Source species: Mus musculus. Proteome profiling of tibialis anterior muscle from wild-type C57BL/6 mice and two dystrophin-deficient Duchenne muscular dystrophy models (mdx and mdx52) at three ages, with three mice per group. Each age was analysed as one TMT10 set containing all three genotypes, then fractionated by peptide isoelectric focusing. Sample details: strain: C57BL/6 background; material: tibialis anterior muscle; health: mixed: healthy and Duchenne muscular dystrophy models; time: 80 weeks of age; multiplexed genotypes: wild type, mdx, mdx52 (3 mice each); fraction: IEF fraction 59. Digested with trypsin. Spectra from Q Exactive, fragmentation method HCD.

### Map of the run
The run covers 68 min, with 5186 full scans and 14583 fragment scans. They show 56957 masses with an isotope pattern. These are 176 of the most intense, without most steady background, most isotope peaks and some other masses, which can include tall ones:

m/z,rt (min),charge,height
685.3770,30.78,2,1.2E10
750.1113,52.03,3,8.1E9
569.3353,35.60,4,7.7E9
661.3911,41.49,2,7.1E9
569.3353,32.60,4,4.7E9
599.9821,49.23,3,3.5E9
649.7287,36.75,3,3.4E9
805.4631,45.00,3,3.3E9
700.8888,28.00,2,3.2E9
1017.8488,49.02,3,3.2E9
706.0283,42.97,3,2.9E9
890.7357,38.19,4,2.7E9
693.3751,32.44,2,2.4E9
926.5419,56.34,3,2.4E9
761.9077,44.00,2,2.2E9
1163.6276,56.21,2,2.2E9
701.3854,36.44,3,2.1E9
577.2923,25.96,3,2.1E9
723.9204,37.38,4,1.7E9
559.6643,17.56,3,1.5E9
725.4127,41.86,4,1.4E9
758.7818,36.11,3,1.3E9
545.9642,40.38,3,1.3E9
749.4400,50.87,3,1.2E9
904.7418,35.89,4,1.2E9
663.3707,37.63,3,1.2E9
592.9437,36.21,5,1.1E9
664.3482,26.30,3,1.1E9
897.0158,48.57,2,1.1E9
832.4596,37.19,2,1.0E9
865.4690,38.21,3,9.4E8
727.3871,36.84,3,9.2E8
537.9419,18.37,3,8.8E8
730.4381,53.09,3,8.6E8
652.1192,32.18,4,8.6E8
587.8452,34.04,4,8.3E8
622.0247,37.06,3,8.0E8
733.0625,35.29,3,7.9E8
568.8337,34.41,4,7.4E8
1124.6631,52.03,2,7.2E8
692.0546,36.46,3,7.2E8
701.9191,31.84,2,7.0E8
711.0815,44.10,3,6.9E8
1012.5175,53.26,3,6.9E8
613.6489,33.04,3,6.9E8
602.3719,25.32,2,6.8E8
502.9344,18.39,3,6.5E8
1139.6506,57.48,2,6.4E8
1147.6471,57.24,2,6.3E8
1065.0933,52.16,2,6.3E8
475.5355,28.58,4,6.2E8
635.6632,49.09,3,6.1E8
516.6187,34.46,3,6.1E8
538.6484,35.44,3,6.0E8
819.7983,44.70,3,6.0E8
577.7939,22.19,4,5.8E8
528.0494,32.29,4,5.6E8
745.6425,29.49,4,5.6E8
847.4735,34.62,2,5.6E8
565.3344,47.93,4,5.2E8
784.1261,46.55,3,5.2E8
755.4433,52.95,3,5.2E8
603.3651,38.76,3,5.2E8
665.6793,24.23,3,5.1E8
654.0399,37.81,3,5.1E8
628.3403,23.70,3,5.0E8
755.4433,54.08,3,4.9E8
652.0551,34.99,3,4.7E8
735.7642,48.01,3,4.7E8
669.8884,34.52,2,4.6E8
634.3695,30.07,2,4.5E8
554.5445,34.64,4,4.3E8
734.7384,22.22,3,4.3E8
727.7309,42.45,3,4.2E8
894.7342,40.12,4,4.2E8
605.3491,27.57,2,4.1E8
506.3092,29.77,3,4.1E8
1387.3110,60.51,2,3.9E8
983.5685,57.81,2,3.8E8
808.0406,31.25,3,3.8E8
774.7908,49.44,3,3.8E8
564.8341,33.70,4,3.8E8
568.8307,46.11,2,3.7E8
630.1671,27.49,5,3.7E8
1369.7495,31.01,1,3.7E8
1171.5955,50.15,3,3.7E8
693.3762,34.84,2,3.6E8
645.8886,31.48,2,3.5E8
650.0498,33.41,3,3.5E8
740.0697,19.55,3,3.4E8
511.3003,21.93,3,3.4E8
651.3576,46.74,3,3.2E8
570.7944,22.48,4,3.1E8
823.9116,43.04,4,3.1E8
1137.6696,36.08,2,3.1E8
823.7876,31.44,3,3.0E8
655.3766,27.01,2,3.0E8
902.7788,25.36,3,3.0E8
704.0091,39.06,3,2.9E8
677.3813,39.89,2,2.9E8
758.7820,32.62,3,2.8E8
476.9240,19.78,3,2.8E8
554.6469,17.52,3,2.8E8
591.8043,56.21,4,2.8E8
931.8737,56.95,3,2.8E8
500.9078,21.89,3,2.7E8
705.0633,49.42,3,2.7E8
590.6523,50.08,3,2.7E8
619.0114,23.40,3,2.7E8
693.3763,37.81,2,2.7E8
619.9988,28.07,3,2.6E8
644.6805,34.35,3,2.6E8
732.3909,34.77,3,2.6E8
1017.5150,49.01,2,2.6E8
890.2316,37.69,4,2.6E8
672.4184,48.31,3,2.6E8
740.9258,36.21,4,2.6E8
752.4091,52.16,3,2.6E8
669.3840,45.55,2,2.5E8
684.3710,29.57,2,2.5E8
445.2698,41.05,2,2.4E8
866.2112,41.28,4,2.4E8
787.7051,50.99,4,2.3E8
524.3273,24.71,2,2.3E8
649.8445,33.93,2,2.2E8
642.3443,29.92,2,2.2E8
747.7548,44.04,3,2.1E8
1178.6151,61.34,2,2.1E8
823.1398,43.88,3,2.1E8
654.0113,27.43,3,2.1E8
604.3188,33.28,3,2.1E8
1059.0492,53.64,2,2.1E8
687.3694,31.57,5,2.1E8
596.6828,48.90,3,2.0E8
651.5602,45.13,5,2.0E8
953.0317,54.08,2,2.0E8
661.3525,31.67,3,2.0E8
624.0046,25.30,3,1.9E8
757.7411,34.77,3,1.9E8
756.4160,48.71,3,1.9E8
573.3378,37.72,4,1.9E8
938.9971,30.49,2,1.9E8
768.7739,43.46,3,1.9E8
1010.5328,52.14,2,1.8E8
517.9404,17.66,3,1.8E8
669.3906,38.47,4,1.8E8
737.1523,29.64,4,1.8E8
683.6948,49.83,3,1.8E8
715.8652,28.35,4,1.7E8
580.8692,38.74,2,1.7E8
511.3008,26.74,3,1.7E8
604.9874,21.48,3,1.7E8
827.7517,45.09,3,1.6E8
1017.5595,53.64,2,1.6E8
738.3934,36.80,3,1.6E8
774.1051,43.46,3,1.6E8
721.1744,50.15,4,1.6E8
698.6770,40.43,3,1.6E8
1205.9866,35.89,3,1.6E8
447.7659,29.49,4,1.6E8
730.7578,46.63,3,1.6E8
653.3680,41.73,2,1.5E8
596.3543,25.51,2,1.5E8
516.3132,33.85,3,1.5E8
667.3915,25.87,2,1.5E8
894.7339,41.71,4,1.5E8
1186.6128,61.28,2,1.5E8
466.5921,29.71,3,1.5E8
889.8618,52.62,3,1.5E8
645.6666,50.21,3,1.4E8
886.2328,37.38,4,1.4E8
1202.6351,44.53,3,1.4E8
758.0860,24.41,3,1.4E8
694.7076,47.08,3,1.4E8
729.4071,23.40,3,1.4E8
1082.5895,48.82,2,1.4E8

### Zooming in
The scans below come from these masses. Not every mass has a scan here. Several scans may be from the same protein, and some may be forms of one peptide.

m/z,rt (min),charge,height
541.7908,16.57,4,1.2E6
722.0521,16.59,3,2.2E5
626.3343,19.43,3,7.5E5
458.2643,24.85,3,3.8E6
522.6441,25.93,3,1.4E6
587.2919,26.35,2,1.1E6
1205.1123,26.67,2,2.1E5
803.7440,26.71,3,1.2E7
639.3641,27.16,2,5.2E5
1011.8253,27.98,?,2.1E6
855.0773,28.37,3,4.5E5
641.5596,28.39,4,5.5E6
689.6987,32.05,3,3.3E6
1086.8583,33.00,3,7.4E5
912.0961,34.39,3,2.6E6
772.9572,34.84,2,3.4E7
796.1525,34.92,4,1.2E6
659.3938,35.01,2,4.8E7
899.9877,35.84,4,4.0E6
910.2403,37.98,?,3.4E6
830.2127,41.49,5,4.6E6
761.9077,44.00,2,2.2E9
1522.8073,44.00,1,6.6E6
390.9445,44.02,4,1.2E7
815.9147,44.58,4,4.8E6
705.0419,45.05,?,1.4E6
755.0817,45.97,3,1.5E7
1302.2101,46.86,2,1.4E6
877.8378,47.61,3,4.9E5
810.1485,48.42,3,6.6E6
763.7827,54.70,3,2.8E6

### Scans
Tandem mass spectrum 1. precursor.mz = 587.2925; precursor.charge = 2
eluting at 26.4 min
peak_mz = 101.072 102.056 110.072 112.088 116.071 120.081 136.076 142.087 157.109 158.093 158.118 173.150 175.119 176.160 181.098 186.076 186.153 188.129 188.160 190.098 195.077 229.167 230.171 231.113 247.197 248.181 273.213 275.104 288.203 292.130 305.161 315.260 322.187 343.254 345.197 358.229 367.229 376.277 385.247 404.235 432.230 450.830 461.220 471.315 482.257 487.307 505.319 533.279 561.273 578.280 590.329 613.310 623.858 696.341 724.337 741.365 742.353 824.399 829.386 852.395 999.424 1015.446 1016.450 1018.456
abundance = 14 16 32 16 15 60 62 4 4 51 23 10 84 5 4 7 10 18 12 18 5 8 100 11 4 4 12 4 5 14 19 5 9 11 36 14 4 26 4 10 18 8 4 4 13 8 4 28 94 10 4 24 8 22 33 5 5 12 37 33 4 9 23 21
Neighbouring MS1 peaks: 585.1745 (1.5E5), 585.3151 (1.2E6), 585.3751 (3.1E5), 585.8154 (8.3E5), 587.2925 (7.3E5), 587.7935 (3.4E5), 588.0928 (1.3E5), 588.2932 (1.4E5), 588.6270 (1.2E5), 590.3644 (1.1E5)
Proposed peptide: [TMT6plex]-DSEYQFR
Probability correct: 0.99
From: Titin (Ttn, A2ASS6)
Fragment assignments: cleaved tag 230.171, b(3) 561.273, y(1) 175.119, Imm-Y 136.076, Imm-F 120.081, y(1)-NH3 158.093, y(6) 829.386, b(1) 345.197, b(4) 724.337, b(5) 852.395, a(3) 533.279, y(4) 613.310, a(4) 696.341, y(2)-NH3 305.161, b(2) 432.230, Imm-E 102.056, Imm-R-NH3 112.088, Imm-Q 101.072, int(YQ) 292.130, a(5) 824.399, a(2) 404.235, y(2) 322.187, y(5) 742.353, y(1)-H2O 157.109

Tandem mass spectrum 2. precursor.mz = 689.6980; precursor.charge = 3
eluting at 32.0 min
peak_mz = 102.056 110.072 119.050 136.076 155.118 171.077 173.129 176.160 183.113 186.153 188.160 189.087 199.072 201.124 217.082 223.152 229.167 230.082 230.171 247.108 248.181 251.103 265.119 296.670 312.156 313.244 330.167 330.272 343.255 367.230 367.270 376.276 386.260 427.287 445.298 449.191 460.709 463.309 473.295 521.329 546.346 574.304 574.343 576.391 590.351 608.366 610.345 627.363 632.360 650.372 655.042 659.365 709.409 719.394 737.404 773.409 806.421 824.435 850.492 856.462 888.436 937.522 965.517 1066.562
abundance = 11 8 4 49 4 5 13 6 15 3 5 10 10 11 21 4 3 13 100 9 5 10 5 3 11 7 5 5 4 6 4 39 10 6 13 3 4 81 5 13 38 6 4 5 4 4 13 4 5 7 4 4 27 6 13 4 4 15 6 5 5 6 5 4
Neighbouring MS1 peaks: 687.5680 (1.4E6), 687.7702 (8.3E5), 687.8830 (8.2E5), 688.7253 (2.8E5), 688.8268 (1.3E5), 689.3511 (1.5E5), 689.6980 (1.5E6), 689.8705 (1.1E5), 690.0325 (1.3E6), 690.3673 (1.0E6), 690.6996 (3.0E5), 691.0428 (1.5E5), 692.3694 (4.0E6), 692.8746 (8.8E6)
Proposed peptide: LSEYK[TMT6plex]SELDYM[Oxidation]SK[TMT6plex]
Probability correct: 0.99
From: Titin (Ttn, A2ASS6)
Fragment assignments: cleaved tag 230.171, y(2) 463.309, Imm-Y 136.076, y(1) 376.276, y(3)-CH4SO 546.346, y(4)-CH4SO 709.409, b(2)-H2O 183.113, y(5)-CH4SO 824.435, int(SEYK[TMT6plex]) 737.404, a(2) 173.129, y(2)-H2O 445.298, y(3) 610.345, Imm-E 102.056, b(3)-H2O 312.156, b(2) 201.124, int(EYK[TMT6plex]) 650.372, b(6) 937.522, b(5) 850.492, int(EYK[TMT6plex]-H2O) 632.360, y(5) 888.436, b(3) 330.167, int(K[TMT6plex]SE) 574.343, int(YK[TMT6plex]S) 608.366, b(7) 1066.562, y(4) 773.409, int(YK[TMT6plex]S-H2O) 590.351, y(2)-H2O++ 223.152, y(3)-H2O++ 296.670

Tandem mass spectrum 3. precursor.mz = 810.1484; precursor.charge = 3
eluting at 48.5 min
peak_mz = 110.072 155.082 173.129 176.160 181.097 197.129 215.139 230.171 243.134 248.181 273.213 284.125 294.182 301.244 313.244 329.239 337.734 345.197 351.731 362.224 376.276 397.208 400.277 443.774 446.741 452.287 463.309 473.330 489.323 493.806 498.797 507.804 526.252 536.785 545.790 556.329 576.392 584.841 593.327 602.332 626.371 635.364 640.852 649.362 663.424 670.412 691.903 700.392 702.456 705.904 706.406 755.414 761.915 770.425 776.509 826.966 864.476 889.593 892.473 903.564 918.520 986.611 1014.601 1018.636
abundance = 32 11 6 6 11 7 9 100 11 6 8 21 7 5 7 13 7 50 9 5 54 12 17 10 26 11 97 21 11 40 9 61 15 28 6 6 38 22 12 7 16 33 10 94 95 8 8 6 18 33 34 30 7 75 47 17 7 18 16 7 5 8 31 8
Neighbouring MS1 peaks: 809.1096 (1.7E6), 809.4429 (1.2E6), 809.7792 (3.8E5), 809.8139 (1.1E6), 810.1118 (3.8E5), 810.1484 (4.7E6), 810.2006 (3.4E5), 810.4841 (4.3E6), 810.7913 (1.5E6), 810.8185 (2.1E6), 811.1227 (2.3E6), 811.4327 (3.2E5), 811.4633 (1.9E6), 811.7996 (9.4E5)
Proposed peptide: [TMT6plex]-DK[TMT6plex]PSQPGELEILSISK[TMT6plex]
Probability correct: 0.99
From: Titin (Ttn, A2ASS6)
Fragment assignments: cleaved tag 230.171, y(2) 463.309, y(4) 663.424, b(8)++ 649.362, b(10)++ 770.425, b(5)++ 507.804, y(1) 376.276, b(1) 345.197, y(5) 776.509, y(3) 576.392, b(9)++ isotope 706.406, b(9)++ 705.904, b(5) 1014.601, b(7)++ 584.841, int(PGE) 284.125, y(6) 889.593, b(2) 702.456, b(11)++ 826.966, int(PGELE) 526.252, int(PGEL) 397.208, int(EL) 243.134, int(PG) 155.082, b(4)++ 443.774, b(8)-NH3++ 640.852, b(2)++ 351.731, b(5)-H2O++ 498.797, int(EL-CO) 215.139, a(5) 986.611, y(7) 1018.636, int(K[TMT6plex]PSQ) 670.412, b(10)-NH3++ 761.915, b(6)++ 556.329, b(13)-NH3++ 918.520

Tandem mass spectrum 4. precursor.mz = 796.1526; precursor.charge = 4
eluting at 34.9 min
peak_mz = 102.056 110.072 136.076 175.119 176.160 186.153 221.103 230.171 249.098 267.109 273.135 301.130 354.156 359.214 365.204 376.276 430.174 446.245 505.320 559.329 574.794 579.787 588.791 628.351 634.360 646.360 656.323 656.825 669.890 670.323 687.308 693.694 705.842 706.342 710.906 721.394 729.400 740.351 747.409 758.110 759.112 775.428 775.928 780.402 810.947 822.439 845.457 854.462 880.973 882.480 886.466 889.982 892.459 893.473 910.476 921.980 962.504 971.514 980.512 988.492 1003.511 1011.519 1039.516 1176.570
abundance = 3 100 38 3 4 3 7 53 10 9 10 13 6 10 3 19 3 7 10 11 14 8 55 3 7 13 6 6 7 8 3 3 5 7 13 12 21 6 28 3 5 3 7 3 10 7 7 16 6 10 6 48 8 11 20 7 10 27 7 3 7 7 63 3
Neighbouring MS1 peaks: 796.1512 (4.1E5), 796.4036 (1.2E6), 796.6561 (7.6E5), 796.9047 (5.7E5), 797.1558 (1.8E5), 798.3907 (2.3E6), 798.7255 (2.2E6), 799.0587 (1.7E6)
Proposed peptide: [TMT6plex]-ESLSTYEHYASAEM[Oxidation]K[TMT6plex]SATSEEK[TMT6plex]
Probability correct: 0.99
From: Titin (Ttn, A2ASS6)
Fragment assignments: Imm-H 110.072, b(7) 1039.516, b(8)++ 588.791, cleaved tag 230.171, y(13)-CH4SO++ 889.982, Imm-Y 136.076, b(5) 747.409, y(14)-CH4SO++ 971.514, b(5)-H2O 729.400, b(6) 910.476, y(1) 376.276, y(12)-CH4SO++ 854.462, b(4) 646.360, int(HY) 301.130, y(4) 721.394, b(3) 559.329, y(6) 893.473, y(7)-H2O 962.504, y(2) 505.320, b(1) 359.214, int(EH-H2O) 249.098, int(HY-CO) 273.135, a(6) 882.480, int(EH) 267.109, b(6)-H2O 892.459, b(9)++ 670.323, b(8)-H2O++ 579.787, y(13)++ 921.980, a(7) 1011.519, y(14)++ 1003.511, y(3) 634.360, y(7) 980.512, b(10)++ isotope 706.342, y(5) 822.439, b(2) 446.245, y(12)++ 886.466, b(11)-H2O++ 740.351, b(10)++ 705.842, b(4)-H2O 628.351, Imm-E 102.056, int(YEH) 430.174, b(8) 1176.570

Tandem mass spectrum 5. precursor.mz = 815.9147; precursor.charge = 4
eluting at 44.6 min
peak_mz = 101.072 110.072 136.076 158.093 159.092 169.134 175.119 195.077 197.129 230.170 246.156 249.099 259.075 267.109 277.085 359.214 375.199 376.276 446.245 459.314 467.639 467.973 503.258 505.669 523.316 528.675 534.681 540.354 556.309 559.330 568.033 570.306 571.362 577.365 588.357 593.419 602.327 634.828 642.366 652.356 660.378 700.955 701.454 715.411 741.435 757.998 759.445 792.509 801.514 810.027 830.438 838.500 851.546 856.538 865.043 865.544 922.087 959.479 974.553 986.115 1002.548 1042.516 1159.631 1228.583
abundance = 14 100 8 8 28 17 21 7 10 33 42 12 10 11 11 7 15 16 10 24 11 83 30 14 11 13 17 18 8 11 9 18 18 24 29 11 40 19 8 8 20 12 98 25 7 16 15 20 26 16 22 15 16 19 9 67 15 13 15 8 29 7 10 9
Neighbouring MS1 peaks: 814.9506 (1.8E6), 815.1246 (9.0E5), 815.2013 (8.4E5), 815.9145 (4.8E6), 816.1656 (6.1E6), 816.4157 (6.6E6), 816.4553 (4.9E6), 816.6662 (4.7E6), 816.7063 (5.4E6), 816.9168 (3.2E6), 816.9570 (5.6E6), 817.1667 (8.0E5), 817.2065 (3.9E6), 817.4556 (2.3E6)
Proposed peptide: [TMT6plex]-ESITVGWHEPVSN[Deamidated]GGSAVTGYHLEM[Oxidation]K[TMT6plex]
Probability correct: 0.90
From: Titin (Ttn, A2ASS6)
Fragment assignments: Imm-H 110.072, cleaved tag 230.170, b(7) 1002.548, y(3)-CH4SO 588.357, Imm-W 159.092, y(2)-CH4SO 459.314, b(4) 660.378, b(9)++ 634.828, b(8)++ 570.306, y(1) 376.276, a(7) 974.553, b(5) 759.445, y(5)-CH4SO 838.500, y(2) 523.316, b(3) 559.330, b(2) 446.245, y(8)-CH4SO 1159.631, Imm-Y 136.076, y(3) 652.356, b(4)-H2O 642.366, b(5)-H2O 741.435, b(1) 359.214

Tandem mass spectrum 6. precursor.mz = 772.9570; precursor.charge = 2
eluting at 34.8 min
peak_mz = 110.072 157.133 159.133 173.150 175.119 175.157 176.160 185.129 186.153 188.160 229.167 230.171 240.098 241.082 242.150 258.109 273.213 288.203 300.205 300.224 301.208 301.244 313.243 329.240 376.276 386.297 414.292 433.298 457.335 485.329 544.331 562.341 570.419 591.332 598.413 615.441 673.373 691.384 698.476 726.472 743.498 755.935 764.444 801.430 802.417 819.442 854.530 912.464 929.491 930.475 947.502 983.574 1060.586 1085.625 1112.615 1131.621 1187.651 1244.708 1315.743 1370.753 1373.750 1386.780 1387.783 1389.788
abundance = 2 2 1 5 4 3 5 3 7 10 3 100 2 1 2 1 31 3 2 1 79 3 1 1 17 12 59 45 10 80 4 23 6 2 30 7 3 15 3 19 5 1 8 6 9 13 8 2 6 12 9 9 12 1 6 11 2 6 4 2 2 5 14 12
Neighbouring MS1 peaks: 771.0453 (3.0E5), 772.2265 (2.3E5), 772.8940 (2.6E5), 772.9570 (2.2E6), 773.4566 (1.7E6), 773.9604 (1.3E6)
Proposed peptide: [TMT6plex]-ALALQQEEGK[TMT6plex]
Probability correct: 0.99
From: Mitochondrial chaperone BCS1 (Bcs1l, Q9CZP5)
Fragment assignments: cleaved tag 230.171, b(3) 485.329, b(1) 301.208, b(2) 414.292, y(2) 433.298, a(1) 273.213, b(4) 598.413, y(3) 562.341, b(5) 726.472, y(1) 376.276, y(4) 691.384, y(5) 819.442, y(7) 1060.586, y(6)-NH3 930.475, a(2) 386.297, y(8) 1131.621, a(3) 457.335, y(6) 947.502, y(5)-NH3 802.417, b(7) 983.574, prec-NH3++ 764.444, b(6) 854.530, y(9) 1244.708, y(5)-H2O 801.430, y(6)-H2O 929.491, a(4) 570.419, b(8) 1112.615, y(3)-H2O 544.331, y(4)-H2O 673.373, a(5) 698.476, int(LA) 185.129, int(QE-H2O) 240.098, int(LQ) 242.150, int(LA-CO) 157.133, int(QE) 258.109

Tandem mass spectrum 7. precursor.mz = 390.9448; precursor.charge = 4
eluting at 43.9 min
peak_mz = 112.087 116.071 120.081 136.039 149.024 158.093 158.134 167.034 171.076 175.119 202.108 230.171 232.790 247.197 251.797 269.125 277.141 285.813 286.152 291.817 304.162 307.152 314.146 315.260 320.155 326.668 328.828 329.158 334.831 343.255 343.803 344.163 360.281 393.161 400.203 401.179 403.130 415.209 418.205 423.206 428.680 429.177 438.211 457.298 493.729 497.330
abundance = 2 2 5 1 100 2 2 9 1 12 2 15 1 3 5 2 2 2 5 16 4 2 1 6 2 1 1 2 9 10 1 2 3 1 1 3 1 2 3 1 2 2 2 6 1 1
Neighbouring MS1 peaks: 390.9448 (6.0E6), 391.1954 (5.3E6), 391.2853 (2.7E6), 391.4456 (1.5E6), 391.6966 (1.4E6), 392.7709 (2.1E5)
Proposed peptide: [TMT6plex]-INTSAFELNER, carrying a calcium ion in place of two protons (+37.947 Da) at an undetermined site
Probability correct: 0.90
From: Titin (Ttn, A2ASS6)
Fragment assignments: cleaved tag 230.171, y(1) 175.119, b(1) 343.255, b(2) 457.298, a(1) 315.260, y(2)-H2O 286.152, Imm-F 120.081, y(2) 304.162, y(3) 418.205, y(3)-NH3 401.179, Imm-R-NH3 112.087, y(1)-NH3 158.093

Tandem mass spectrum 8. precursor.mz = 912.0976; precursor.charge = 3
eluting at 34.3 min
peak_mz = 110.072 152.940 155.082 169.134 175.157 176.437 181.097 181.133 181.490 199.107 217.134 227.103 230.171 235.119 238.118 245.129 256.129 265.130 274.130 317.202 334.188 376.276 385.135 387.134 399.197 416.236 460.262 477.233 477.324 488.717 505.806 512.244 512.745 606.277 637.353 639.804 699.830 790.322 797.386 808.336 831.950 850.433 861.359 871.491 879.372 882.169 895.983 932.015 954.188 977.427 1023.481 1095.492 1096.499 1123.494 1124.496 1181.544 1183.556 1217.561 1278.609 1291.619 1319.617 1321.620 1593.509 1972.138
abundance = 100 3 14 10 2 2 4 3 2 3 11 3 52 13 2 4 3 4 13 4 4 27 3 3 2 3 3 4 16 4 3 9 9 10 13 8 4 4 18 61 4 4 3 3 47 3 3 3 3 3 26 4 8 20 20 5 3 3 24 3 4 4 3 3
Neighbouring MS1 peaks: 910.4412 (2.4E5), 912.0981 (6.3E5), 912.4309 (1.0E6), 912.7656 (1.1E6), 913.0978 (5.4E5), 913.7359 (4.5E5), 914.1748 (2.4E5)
Proposed peptide: [TMT6plex]-SC[Carbamidomethyl]ESDAPFPVHPGTPEC[Carbamidomethyl]C[Carbamidomethyl]TK[TMT6plex]
Probability correct: 0.99
From: Vitamin D-binding protein (Gc, P21614)
Fragment assignments: Imm-H 110.072, b(5) 808.336, cleaved tag 230.171, b(6) 879.372, y(1) 376.276, y(6) 1023.481, y(9) 1278.609, b(8) isotope 1124.496, b(8) 1123.494, y(4) 797.386, y(2) 477.324, int(PG) 155.082, int(HP) 235.119, y(3) 637.353, int(PF-CO) 217.134, b(3) 606.277, y(6)++ isotope 512.745, y(6)++ 512.244, y(9)++ 639.804, y(8) 1181.544, b(1) 317.202, b(10) 1319.617, b(5)-H2O 790.322, b(2) 477.233, a(8) 1095.492, int(PVH) 334.188, int(PF) 245.129, int(TP-H2O) 181.097, int(TP) 199.107, b(6)-H2O 861.359, int(PEC[Carbamidomethyl]) 387.134, int(PE) 227.103, a(10) 1291.619, int(PGT) 256.129, y(4)++ 399.197, int(PGT-H2O) 238.118

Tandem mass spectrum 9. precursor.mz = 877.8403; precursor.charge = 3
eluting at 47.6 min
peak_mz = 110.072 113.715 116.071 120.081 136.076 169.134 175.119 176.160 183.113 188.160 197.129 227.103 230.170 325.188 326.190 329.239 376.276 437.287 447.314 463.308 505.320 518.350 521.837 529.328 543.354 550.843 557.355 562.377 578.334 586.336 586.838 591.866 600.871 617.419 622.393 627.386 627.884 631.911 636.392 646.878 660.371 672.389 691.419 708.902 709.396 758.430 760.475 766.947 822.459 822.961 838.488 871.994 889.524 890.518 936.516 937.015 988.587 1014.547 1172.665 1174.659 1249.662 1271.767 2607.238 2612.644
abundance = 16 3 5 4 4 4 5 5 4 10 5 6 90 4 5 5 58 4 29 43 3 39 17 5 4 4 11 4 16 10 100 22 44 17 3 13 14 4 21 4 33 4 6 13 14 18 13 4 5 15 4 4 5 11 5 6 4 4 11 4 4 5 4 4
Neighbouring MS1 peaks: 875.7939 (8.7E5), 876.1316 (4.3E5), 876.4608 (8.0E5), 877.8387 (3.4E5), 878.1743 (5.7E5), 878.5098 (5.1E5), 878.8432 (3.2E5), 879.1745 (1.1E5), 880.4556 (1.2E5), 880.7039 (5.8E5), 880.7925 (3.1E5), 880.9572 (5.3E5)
Proposed peptide: [TMT6plex]-VGK[TMT6plex]EGQDFPVQVEE[Methyl]VAAK[TMT6plex]
Probability correct: 0.90
From: Obscurin (Obscn, A2AAJ9)
Fragment assignments: b(7)++ 586.838, cleaved tag 230.170, y(1) 376.276, y(3) 518.350, b(8)++ 660.371, y(2) 447.314, b(10)++ 758.430, y(4) 617.419, b(9)++ 708.902, y(5) 760.475, b(7) 1172.665, b(13)++ isotope 937.015, b(1) 329.239, int(PV) 197.129, b(11)++ 822.459, b(13)++ 936.516, b(6)++ 529.328, y(6) 889.524, y(7) 988.587, int(PVQ) 325.188, b(12)++ 871.994, int(K[TMT6plex]EGQ) 672.389, Imm-F 120.081, int(PV-CO) 169.134

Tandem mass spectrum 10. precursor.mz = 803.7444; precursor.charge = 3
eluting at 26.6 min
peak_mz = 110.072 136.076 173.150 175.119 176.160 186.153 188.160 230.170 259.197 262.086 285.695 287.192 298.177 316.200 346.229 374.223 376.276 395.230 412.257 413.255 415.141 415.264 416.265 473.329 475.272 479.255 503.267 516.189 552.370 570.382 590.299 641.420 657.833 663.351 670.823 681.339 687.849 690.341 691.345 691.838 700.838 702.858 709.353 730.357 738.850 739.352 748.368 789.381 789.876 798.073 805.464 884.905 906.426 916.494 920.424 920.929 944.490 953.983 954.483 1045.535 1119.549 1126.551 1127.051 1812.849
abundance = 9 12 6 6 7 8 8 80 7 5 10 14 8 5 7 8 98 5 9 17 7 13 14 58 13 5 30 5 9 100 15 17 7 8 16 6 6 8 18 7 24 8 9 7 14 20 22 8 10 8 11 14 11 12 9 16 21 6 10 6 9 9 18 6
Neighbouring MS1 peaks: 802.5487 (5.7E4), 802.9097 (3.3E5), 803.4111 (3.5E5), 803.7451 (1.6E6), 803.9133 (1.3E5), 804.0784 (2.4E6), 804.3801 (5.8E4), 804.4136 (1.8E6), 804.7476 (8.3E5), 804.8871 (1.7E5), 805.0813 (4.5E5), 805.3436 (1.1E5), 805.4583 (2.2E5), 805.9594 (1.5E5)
Proposed peptide: [TMT6plex]-GSESTGPVTC[Carbamidomethyl]RDEYAPPK[TMT6plex]
Probability correct: 0.99
From: Titin (Ttn, A2ASS6)
Fragment assignments: y(3) 570.382, y(1) 376.276, cleaved tag 230.170, y(2) 473.329, b(3) 503.267, b(6) 748.368, b(8) 944.490, b(12)++ isotope 739.352, b(5) 691.345, y(4) 641.420, b(15)++ isotope 920.929, b(4) 590.299, b(14)++ 884.905, b(12)++ 738.850, b(1) 287.192, a(3) 475.272, y(6)-NH3 916.494, Imm-Y 136.076, y(15)++ isotope 954.483, y(3)++ 285.695, y(3)-H2O 552.370, b(15)++ 920.424, b(2) 374.223, a(5) 663.351, int(PVT) 298.177, prec-NH3+++ 798.073, a(2) 346.229, a(1) 259.197, b(6)-H2O 730.357, y(15)++ 953.983, b(9) 1045.535, b(11)++ 681.339, int(TC[Carbamidomethyl]) 262.086

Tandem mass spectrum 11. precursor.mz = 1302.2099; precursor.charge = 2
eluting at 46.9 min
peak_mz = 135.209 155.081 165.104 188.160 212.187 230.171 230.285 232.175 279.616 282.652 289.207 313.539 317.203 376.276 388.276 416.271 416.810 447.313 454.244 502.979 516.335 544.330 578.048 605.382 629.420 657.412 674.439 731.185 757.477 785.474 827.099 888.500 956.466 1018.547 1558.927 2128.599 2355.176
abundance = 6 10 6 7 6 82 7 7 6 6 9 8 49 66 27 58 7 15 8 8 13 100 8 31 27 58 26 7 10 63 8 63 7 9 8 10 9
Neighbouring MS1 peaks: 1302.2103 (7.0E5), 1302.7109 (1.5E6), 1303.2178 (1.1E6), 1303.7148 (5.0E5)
Proposed peptide: [TMT6plex]-SVQLQPGSYVAAGVEPGESAAK[TMT6plex]
Probability correct: 0.90
From: F-box only protein 7 (Fbxo7, Q3U7U3)
Fragment assignments: b(3) 544.330, cleaved tag 230.171, y(1) 376.276, b(5) 785.474, y(7) 888.500, b(2) 416.271, b(4) 657.412, b(1) 317.203, y(4) 605.382, a(4) 629.420, a(2) 388.276, y(2) 447.313, a(3) 516.335, int(PG) 155.081, a(5) 757.477, a(1) 289.207

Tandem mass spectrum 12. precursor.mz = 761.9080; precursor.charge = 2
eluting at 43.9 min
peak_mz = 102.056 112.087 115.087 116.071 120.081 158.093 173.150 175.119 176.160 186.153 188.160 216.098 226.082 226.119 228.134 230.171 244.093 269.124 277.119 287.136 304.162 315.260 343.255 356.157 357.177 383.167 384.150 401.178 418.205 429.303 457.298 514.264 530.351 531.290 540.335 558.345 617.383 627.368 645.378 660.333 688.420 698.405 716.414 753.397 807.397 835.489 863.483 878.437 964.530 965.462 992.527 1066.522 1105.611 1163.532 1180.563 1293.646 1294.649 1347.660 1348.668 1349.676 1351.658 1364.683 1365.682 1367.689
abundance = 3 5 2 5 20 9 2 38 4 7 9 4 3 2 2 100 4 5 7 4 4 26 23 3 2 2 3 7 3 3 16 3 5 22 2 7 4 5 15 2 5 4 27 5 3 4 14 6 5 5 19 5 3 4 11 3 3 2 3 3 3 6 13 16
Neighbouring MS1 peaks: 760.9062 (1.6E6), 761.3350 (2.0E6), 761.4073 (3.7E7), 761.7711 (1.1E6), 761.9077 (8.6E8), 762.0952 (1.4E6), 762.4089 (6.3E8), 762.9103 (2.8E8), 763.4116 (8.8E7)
Against scan 7, the neutral mass is about 37.95 Da lighter. Shared peaks include that scan's b(1), b(2), y(1), y(2) and y(3).
Proposed peptide: [TMT6plex]-INTSAFELNER
Probability correct: 0.99
From: Titin (Ttn, A2ASS6)
Fragment assignments: cleaved tag 230.171, y(1) 175.119, b(5) 716.414, a(1) 315.260, b(1) 343.255, y(4) 531.290, Imm-F 120.081, b(7) 992.527, b(2) 457.298, b(4) 645.378, b(6) 863.483, y(10) 1180.563, y(1)-NH3 158.093, int(FE) 277.119, y(3)-NH3 401.178, b(3) 558.345, y(7) 878.437, b(4)-H2O 627.368, a(3) 530.351, a(7) 964.530, y(8) 965.462, a(5) 688.420, Imm-R-NH3 112.087, y(9) 1066.522, prec-NH3++ 753.397, int(NE) 244.093, y(10)-NH3 1163.532, y(2)-NH3 287.136, y(2) 304.162, a(6) 835.489, int(NT) 216.098, b(5)-H2O 698.405, a(4) 617.383, a(2) 429.303, int(NE-H2O) 226.082, b(8) 1105.611, y(4)-NH3 514.264, y(6) 807.397, Imm-E 102.056, y(3) 418.205, int(LN) 228.134, b(3)-H2O 540.335, y(5) 660.333, int(ELN) 357.177

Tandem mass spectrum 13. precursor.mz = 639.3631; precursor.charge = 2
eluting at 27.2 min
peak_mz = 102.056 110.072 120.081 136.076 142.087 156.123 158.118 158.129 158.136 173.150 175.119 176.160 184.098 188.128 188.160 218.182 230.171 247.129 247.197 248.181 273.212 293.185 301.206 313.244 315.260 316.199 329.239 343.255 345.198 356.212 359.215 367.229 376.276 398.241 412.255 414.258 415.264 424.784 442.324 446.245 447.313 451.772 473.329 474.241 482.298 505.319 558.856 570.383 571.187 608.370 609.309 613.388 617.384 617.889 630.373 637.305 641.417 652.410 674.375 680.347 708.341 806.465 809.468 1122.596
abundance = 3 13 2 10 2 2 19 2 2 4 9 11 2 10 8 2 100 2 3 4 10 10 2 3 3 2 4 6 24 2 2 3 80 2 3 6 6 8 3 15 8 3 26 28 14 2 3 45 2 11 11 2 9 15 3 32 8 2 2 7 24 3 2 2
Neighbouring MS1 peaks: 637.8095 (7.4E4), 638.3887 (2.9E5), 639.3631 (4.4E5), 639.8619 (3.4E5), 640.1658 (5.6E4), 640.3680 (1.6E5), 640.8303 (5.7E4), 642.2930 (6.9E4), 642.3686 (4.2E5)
Compared with scan 10, this peptide measures about 1131.50 Da lighter. Shared peaks include that scan's y(1), y(2), y(3) and y(4).
Proposed peptide: [TMT6plex]-DEYAPPK[TMT6plex]
Probability correct: 0.99
From: Titin (Ttn, A2ASS6)
Fragment assignments: cleaved tag 230.171, y(1) 376.276, y(3) 570.383, b(3) 637.305, b(2) 474.241, y(2) 473.329, b(4) 708.341, b(1) 345.198, a(2) 446.245, a(3) 609.309, Imm-Y 136.076, y(4) 641.417, a(4) 680.347, Imm-E 102.056

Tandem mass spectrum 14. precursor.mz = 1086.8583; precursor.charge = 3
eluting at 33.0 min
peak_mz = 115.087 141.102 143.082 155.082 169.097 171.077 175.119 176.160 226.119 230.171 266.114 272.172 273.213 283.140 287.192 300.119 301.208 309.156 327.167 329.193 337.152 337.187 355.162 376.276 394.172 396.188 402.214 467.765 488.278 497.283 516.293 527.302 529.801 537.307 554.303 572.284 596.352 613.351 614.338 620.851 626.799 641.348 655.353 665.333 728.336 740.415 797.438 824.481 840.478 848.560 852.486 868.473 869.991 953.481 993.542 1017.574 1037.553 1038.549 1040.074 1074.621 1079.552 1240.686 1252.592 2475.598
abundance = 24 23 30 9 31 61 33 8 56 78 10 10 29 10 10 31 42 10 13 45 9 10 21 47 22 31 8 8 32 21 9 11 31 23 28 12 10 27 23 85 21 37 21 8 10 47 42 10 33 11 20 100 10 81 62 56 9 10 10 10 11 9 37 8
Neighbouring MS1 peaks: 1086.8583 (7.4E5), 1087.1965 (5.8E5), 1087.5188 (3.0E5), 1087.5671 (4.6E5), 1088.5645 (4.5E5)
Proposed peptide: [TMT6plex]-GP[Oxidation]P[Oxidation]GAVGAP[Oxidation]GPQGFQGPAGEP[Oxidation]GEP[Oxidation]GQTGPAGPR
Probability correct: 0.35
From: Collagen alpha-2(I) chain (Col1a2, Q01149), if the peptide is right
Fragment assignments: b(8) 868.473, y(10) 953.481, cleaved tag 230.171, int(GPA) 226.119, b(6) 740.415, y(3) 329.193, b(7) 797.438, y(13) 1252.592, b(5) 641.348, y(1) 175.119, a(8) 840.478, int(P[Oxidation]GPQ) 396.188, int(GEP[Oxidation]) 300.119, y(6) 554.303, a(5) 613.351, y(5) 497.283, y(7) 655.353, y(13)++ 626.799, int(P[Oxidation]P[Oxidation]GA) 355.162, int(TGPA) 327.167, b(1) 287.192, y(2) 272.172, b(10) 1038.549, int(GPQ) 283.140

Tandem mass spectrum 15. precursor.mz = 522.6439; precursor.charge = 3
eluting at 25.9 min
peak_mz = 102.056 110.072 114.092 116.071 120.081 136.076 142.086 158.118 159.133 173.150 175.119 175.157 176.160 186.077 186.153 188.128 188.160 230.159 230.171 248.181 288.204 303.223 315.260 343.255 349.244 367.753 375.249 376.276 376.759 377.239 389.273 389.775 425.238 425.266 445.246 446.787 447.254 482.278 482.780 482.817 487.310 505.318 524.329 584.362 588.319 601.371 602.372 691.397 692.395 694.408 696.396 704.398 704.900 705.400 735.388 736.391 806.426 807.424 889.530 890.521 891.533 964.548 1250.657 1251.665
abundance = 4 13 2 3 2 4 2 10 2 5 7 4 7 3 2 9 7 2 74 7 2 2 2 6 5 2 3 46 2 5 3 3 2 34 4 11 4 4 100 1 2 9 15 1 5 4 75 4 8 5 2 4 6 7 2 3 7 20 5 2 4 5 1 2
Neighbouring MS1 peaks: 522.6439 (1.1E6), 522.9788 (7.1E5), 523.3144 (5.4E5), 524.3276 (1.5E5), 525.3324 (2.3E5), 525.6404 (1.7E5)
Proposed peptide: [TMT6plex]-FK[TMT6plex]DDPEK[TMT6plex]
Probability correct: 0.99
From: E3 ubiquitin-protein ligase Praja-1 (Pja1, O55176) (or a close relative)
Fragment assignments: b(4)++ 482.780, y(3) 602.372, cleaved tag 230.171, y(1) 376.276, b(3)++ 425.266, y(2) 505.318, b(1) 377.239, b(4) 964.548, int(K[TMT6plex]DD) 588.319, a(1) 349.244, Imm-E 102.056, Imm-F 120.081, b(2)++ 367.753, y(2)-H2O 487.310, y(3)-H2O 584.362

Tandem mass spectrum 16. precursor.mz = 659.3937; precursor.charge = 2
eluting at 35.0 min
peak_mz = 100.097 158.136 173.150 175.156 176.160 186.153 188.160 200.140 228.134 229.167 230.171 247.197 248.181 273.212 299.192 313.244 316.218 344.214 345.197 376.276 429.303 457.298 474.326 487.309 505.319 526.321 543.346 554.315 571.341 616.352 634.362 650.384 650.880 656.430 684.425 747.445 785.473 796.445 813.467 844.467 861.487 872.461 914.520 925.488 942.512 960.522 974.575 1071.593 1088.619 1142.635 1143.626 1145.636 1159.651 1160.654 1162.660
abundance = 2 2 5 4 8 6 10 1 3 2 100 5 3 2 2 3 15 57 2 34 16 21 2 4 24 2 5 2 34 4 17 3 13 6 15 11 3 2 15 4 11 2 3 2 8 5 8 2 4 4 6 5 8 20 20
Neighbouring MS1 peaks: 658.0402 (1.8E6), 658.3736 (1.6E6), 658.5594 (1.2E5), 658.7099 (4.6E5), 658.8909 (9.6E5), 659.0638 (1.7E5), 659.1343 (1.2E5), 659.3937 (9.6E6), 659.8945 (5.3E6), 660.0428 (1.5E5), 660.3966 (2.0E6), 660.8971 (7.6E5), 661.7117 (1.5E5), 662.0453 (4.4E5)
Proposed peptide: [TMT6plex]-NLNLEEK[TMT6plex]
Probability correct: 0.99
From: Dynactin subunit 1 (Dctn1, O08788)
Fragment assignments: cleaved tag 230.171, b(1) 344.214, b(3) 571.341, y(1) 376.276, y(2) 505.319, b(2) 457.298, y(3) 634.362, a(2) 429.303, b(5) 813.467, b(4) 684.425, a(1) 316.218, prec-NH3++ 650.880, y(4) 747.445, y(5) 861.487, b(6) 942.512, y(6) 974.575, a(4) 656.430, a(3) 543.346, y(5)-NH3 844.467, y(2)-H2O 487.309, y(3)-H2O 616.352, prec-H2O++ 650.384, a(6) 914.520, a(5) 785.473, int(LN) 228.134, b(3)-NH3 554.315, b(6)-NH3 925.488, b(5)-NH3 796.445, int(LN-CO) 200.140

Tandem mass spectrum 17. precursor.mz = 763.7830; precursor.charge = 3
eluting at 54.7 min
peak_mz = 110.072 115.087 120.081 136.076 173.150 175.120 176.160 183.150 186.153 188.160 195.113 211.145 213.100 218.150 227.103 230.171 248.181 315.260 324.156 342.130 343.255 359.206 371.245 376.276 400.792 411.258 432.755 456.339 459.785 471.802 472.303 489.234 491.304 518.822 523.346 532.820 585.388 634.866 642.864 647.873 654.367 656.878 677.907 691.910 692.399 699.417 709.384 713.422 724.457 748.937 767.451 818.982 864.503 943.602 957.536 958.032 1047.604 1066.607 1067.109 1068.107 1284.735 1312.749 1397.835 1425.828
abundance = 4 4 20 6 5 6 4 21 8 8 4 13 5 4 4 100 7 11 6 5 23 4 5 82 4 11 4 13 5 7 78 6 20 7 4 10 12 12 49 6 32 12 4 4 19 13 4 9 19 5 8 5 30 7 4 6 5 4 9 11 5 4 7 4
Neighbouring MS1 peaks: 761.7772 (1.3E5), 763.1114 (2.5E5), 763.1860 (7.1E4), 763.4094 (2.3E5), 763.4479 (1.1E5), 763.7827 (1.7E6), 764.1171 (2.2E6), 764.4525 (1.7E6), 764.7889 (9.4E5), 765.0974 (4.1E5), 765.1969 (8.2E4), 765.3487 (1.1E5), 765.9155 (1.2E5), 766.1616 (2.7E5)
Proposed peptide: [TMT6plex]-LLERPPEFTLPLYN[Deamidated]K[TMT6plex]
Probability correct: 0.99
From: Titin (Ttn, A2ASS6)
Fragment assignments: cleaved tag 230.171, y(1) 376.276, y(3) 654.367, y(5) 864.503, b(1) 343.255, int(LP-CO) 183.150, Imm-F 120.081, y(2) 491.304, b(4)-NH3 724.457, int(LP) 211.145, b(2) 456.339, b(9)++ 656.878, b(3) 585.388, b(5)-NH3++ 411.258, a(1) 315.260, b(7)++ 532.820, b(10)++ 713.422, y(4) 767.451, a(10) 1397.835, int(PPE) 324.156, b(9)-H2O++ 647.873, Imm-Y 136.076, int(PLYN[Deamidated]) 489.234, b(14)++ isotope 958.032, b(4)++ 371.245, b(7)-NH3 1047.604, b(6)-NH3++ 459.785, int(PP) 195.113, int(PE) 227.103, b(14)++ 957.536, b(10) 1425.828, b(9) 1312.749, y(5)++ 432.755

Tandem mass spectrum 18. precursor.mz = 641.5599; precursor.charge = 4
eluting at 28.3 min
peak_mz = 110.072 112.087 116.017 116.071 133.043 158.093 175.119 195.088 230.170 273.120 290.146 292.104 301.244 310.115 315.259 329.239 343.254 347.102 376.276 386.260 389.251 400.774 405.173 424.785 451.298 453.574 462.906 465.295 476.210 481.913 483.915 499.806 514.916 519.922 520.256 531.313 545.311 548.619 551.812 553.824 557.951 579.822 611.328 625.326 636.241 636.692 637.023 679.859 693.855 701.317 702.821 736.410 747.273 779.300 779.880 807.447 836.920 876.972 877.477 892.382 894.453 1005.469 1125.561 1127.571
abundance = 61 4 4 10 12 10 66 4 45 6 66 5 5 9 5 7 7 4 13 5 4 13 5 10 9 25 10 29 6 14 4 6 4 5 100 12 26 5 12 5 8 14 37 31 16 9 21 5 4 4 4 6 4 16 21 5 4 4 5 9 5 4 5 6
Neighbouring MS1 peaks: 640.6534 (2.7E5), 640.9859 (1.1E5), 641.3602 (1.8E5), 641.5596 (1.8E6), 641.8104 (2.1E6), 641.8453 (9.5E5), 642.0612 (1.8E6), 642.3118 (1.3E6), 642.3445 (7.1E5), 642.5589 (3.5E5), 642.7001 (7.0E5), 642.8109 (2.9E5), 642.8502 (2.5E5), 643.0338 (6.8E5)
Proposed peptide: [TMT6plex]-VNK[TMT6plex]EC[Carbamidomethyl]C[Carbamidomethyl]HGDLLE[Methyl]C[Carbamidomethyl]ADDR
Probability correct: 0.90
From: Albumin (Alb, P07724)
Fragment assignments: b(9)+++ 520.256, y(1) 175.119, y(2) 290.146, Imm-H 110.072, cleaved tag 230.170, b(6)++ 625.326, b(4)++ 465.295, b(5)++ 545.311, b(9)++ 779.880, y(6) 779.300, y(5) 636.241, b(8)+++ 481.913, b(3)++ 400.774, Imm-C(cam) 133.043, b(7)+++ 462.906, y(1)-NH3 158.093, y(5)-NH3++ 310.115, y(7) 892.382, b(10)+++ 557.951, b(1) 329.239, y(4) 476.210, y(2)-NH3 273.120, a(1) 301.244, y(3) 405.173, y(8) 1005.469, Imm-R-NH3 112.087, int(C[Carbamidomethyl]AD) 347.102, int(HG) 195.088, b(7)++ 693.855

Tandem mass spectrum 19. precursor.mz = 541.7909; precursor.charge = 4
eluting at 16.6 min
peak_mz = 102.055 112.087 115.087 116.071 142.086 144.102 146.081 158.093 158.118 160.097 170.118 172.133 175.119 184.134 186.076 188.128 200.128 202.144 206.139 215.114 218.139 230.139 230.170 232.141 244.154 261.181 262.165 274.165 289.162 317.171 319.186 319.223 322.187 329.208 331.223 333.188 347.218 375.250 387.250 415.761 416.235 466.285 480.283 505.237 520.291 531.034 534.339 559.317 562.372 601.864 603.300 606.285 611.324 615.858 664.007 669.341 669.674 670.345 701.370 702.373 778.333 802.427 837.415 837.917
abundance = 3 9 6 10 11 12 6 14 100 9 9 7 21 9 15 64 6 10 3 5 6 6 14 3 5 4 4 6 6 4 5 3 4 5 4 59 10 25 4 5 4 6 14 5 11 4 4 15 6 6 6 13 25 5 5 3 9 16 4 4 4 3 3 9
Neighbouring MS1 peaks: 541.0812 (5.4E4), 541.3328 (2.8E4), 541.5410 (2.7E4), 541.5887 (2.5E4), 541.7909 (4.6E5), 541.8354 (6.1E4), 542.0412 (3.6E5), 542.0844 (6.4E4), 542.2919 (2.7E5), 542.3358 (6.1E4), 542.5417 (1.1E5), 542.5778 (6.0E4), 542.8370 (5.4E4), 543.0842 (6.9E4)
Proposed peptide: [TMT6plex]-GEK[TMT6plex]GETGLRGDTGN[Deamidated]TGR
Probability correct: 0.99
From: Collagen alpha-2(I) chain (Col1a2, Q01149)
Fragment assignments: y(3) 333.188, b(14)+++ 611.324, y(1) 175.119, b(7)++ 559.317, cleaved tag 230.170, b(5)++ 480.283, y(1)-NH3 158.093, y(6) 606.285, b(11)+++ 520.291, Imm-R-NH3 112.087, y(12)++ 603.300, b(8)++ 615.858, y(5) 505.237, b(16)+++ 664.007, y(2)-NH3 215.114, b(4)++ 415.761, b(3)++ 387.250, y(8) 778.333, b(2) 416.235, Imm-E 102.055, y(2) 232.141

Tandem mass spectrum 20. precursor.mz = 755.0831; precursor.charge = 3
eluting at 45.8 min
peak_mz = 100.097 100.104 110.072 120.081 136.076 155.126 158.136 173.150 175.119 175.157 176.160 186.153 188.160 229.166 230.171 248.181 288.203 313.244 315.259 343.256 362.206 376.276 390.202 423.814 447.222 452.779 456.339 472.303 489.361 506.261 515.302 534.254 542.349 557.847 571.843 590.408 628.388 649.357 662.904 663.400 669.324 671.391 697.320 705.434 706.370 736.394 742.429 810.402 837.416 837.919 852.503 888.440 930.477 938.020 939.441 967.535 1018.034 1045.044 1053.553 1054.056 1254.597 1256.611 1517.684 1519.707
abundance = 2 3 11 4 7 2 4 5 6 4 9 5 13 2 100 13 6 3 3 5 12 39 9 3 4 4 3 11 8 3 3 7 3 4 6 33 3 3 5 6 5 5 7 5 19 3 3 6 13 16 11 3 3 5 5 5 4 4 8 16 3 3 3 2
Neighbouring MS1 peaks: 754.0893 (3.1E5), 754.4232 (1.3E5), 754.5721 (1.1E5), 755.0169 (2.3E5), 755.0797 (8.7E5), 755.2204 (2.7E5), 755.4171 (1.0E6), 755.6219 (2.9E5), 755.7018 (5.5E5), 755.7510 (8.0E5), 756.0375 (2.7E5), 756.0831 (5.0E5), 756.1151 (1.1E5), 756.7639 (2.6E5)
Proposed peptide: [TMT6plex]-C[Carbamidomethyl]GSYLEK[TMT6plex]DFDTLK[TMT6plex]
Probability correct: 0.99
From: Dysferlin (Dysf, Q9ESD7)
Fragment assignments: cleaved tag 230.171, y(1) 376.276, y(3) 590.408, b(8)++ 706.370, b(10)++ isotope 837.919, b(10)++ 837.416, a(1) 362.206, y(5) 852.503, b(1) 390.202, y(2) 489.361, b(3) 534.254, b(4) 697.320, Imm-Y 136.076, y(7)++ isotope 663.400, b(5) 810.402, y(7)++ 662.904, y(6) 967.535, b(6) 939.441, y(4) 705.434, a(4) 669.324, Imm-F 120.081, b(2) 447.222, a(3) 506.261

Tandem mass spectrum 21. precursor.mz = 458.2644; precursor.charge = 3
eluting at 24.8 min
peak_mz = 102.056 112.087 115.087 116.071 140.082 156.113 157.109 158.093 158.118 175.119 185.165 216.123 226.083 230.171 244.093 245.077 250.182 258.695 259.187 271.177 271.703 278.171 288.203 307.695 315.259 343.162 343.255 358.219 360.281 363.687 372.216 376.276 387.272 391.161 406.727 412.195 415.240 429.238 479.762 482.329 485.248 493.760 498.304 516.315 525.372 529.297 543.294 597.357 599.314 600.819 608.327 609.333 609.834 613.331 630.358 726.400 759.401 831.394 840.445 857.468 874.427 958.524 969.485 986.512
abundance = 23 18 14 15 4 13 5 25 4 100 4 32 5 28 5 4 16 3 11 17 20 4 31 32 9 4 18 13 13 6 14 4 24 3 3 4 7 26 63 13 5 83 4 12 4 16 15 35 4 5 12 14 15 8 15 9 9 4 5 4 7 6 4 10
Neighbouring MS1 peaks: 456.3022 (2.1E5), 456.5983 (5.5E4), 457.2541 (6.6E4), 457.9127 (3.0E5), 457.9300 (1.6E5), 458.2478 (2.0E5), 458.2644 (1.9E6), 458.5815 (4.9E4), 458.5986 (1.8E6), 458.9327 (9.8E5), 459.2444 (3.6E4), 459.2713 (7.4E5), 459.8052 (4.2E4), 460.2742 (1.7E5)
Proposed peptide: [TMT6plex]-LRDENEVLR
Probability correct: 0.99
From: Uveal autoantigen with coiled-coil domains and ankyrin repeats (Uaca, Q8CGB3)
Fragment assignments: y(1) 175.119, b(6)++ 493.760, b(3)-NH3 597.357, b(3)++ 307.695, y(2) 288.203, cleaved tag 230.171, b(5)++ 429.238, y(1)-NH3 158.093, y(3) 387.272, Imm-E 102.056, Imm-R-NH3 112.087, b(1) 343.255, y(2)-NH3 271.177, b(2)++ 250.182, y(5) 630.358, b(7)++ 543.294, b(4)++ 372.216, b(2)-NH3 482.329, y(4) 516.315, b(6) 986.512, b(4)-NH3 726.400, a(1) 315.259, y(6) 759.401, y(5)-NH3 613.331, y(7) 874.427, int(EN-H2O) 226.083, b(5)-NH3 840.445, y(1)-H2O 157.109, b(6)-NH3++ 485.248, int(EN) 244.093, y(4)-H2O 498.304, int(NEV) 343.162, b(6)-NH3 969.485, b(5) 857.468, int(DE) 245.077

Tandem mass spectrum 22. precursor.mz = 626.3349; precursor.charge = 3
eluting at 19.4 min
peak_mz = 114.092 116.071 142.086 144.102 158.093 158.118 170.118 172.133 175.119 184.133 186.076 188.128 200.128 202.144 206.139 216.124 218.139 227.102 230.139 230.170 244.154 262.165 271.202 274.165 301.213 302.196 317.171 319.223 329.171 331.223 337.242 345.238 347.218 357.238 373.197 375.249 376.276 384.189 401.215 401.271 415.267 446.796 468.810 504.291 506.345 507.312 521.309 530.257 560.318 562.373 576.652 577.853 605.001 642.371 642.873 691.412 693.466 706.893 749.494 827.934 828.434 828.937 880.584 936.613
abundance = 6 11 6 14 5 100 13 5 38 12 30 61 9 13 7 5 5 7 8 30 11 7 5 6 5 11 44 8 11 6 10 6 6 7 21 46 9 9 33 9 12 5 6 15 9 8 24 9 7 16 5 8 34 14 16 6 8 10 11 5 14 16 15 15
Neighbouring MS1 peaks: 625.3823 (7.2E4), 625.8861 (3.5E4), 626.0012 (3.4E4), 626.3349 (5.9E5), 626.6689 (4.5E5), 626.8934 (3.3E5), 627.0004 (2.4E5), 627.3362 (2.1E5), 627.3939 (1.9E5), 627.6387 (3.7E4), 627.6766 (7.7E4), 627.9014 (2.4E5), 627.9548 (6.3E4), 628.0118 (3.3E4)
Proposed peptide: [TMT6plex]-NK[TMT6plex]QM[Oxidation]EIEEPER
Probability correct: 0.90
From: Sodium channel protein type 4 subunit alpha (Scn4a, Q9ER60)
Fragment assignments: y(1) 175.119, prec-CH4SO+++ 605.001, y(3) 401.215, cleaved tag 230.170, b(3)++ 415.267, y(4) 530.257, y(3)-NH3 384.189, y(1)-NH3 158.093

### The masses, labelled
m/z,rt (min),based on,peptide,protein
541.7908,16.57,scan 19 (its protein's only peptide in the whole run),[TMT6plex]-GEK[TMT6plex]GETGLRGDTGN[Deamidated]TGR,Col1a2 (rests on one peptide)
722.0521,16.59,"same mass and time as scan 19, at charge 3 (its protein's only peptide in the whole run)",[TMT6plex]-GEK[TMT6plex]GETGLRGDTGN[Deamidated]TGR,Col1a2 (rests on one peptide)
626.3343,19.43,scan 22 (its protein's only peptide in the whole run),[TMT6plex]-NK[TMT6plex]QM[Oxidation]EIEEPER,Scn4a (rests on one peptide)
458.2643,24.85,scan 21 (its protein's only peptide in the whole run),[TMT6plex]-LRDENEVLR,Uaca (rests on one peptide)
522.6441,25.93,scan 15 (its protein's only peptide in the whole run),[TMT6plex]-FK[TMT6plex]DDPEK[TMT6plex],Pja1 (or a close relative) (rests on one peptide)
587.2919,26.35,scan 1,[TMT6plex]-DSEYQFR,Ttn
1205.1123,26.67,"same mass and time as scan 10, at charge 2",[TMT6plex]-GSESTGPVTC[Carbamidomethyl]RDEYAPPK[TMT6plex],Ttn
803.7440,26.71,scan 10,[TMT6plex]-GSESTGPVTC[Carbamidomethyl]RDEYAPPK[TMT6plex],Ttn
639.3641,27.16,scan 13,[TMT6plex]-DEYAPPK[TMT6plex],Ttn
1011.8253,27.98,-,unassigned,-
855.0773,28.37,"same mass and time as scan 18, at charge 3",[TMT6plex]-VNK[TMT6plex]EC[Carbamidomethyl]C[Carbamidomethyl]HGDLLE[Methyl]C[Carbamidomethyl]ADDR,Alb
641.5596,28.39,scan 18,[TMT6plex]-VNK[TMT6plex]EC[Carbamidomethyl]C[Carbamidomethyl]HGDLLE[Methyl]C[Carbamidomethyl]ADDR,Alb
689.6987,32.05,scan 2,LSEYK[TMT6plex]SELDYM[Oxidation]SK[TMT6plex],Ttn
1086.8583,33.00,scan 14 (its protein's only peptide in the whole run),[TMT6plex]-GP[Oxidation]P[Oxidation]GAVGAP[Oxidation]GPQGFQGPAGEP[Oxidation]GEP[Oxidation]GQTGPAGPR (only a guess),"Col1a2, if the peptide is right (rests on one peptide)"
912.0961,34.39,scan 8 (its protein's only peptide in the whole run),[TMT6plex]-SC[Carbamidomethyl]ESDAPFPVHPGTPEC[Carbamidomethyl]C[Carbamidomethyl]TK[TMT6plex],Gc (rests on one peptide)
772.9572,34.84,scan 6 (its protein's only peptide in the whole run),[TMT6plex]-ALALQQEEGK[TMT6plex],Bcs1l (rests on one peptide)
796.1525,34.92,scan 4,[TMT6plex]-ESLSTYEHYASAEM[Oxidation]K[TMT6plex]SATSEEK[TMT6plex],Ttn
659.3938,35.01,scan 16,[TMT6plex]-NLNLEEK[TMT6plex],Dctn1
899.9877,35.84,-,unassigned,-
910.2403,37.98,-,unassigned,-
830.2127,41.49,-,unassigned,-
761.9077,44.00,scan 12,[TMT6plex]-INTSAFELNER,Ttn
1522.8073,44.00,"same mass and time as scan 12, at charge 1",[TMT6plex]-INTSAFELNER,Ttn
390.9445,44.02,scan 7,"[TMT6plex]-INTSAFELNER and a calcium ion in place of two protons (+37.947 Da), position not fixed by the fragments",Ttn
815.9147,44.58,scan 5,[TMT6plex]-ESITVGWHEPVSN[Deamidated]GGSAVTGYHLEM[Oxidation]K[TMT6plex],Ttn
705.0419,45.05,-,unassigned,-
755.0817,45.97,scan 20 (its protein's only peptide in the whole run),[TMT6plex]-C[Carbamidomethyl]GSYLEK[TMT6plex]DFDTLK[TMT6plex],Dysf (rests on one peptide)
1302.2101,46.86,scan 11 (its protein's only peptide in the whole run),[TMT6plex]-SVQLQPGSYVAAGVEPGESAAK[TMT6plex],Fbxo7 (rests on one peptide)
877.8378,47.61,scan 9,[TMT6plex]-VGK[TMT6plex]EGQDFPVQVEE[Methyl]VAAK[TMT6plex],Obscn
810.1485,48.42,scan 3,[TMT6plex]-DK[TMT6plex]PSQPGELEILSISK[TMT6plex],Ttn
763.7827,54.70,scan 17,[TMT6plex]-LLERPPEFTLPLYN[Deamidated]K[TMT6plex],Ttn

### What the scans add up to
- Scans 1, 2, 3, 4, 5, 7, 10, 12, 13 and 17: 9 peptides of Titin (Ttn, A2ASS6). These scans cover residues 28473-28498, 29513-29519, 30817-30834, 32218-32233, 33125-33135, 33473-33487, 34004-34016 and 34312-34333 of its 35213 residues.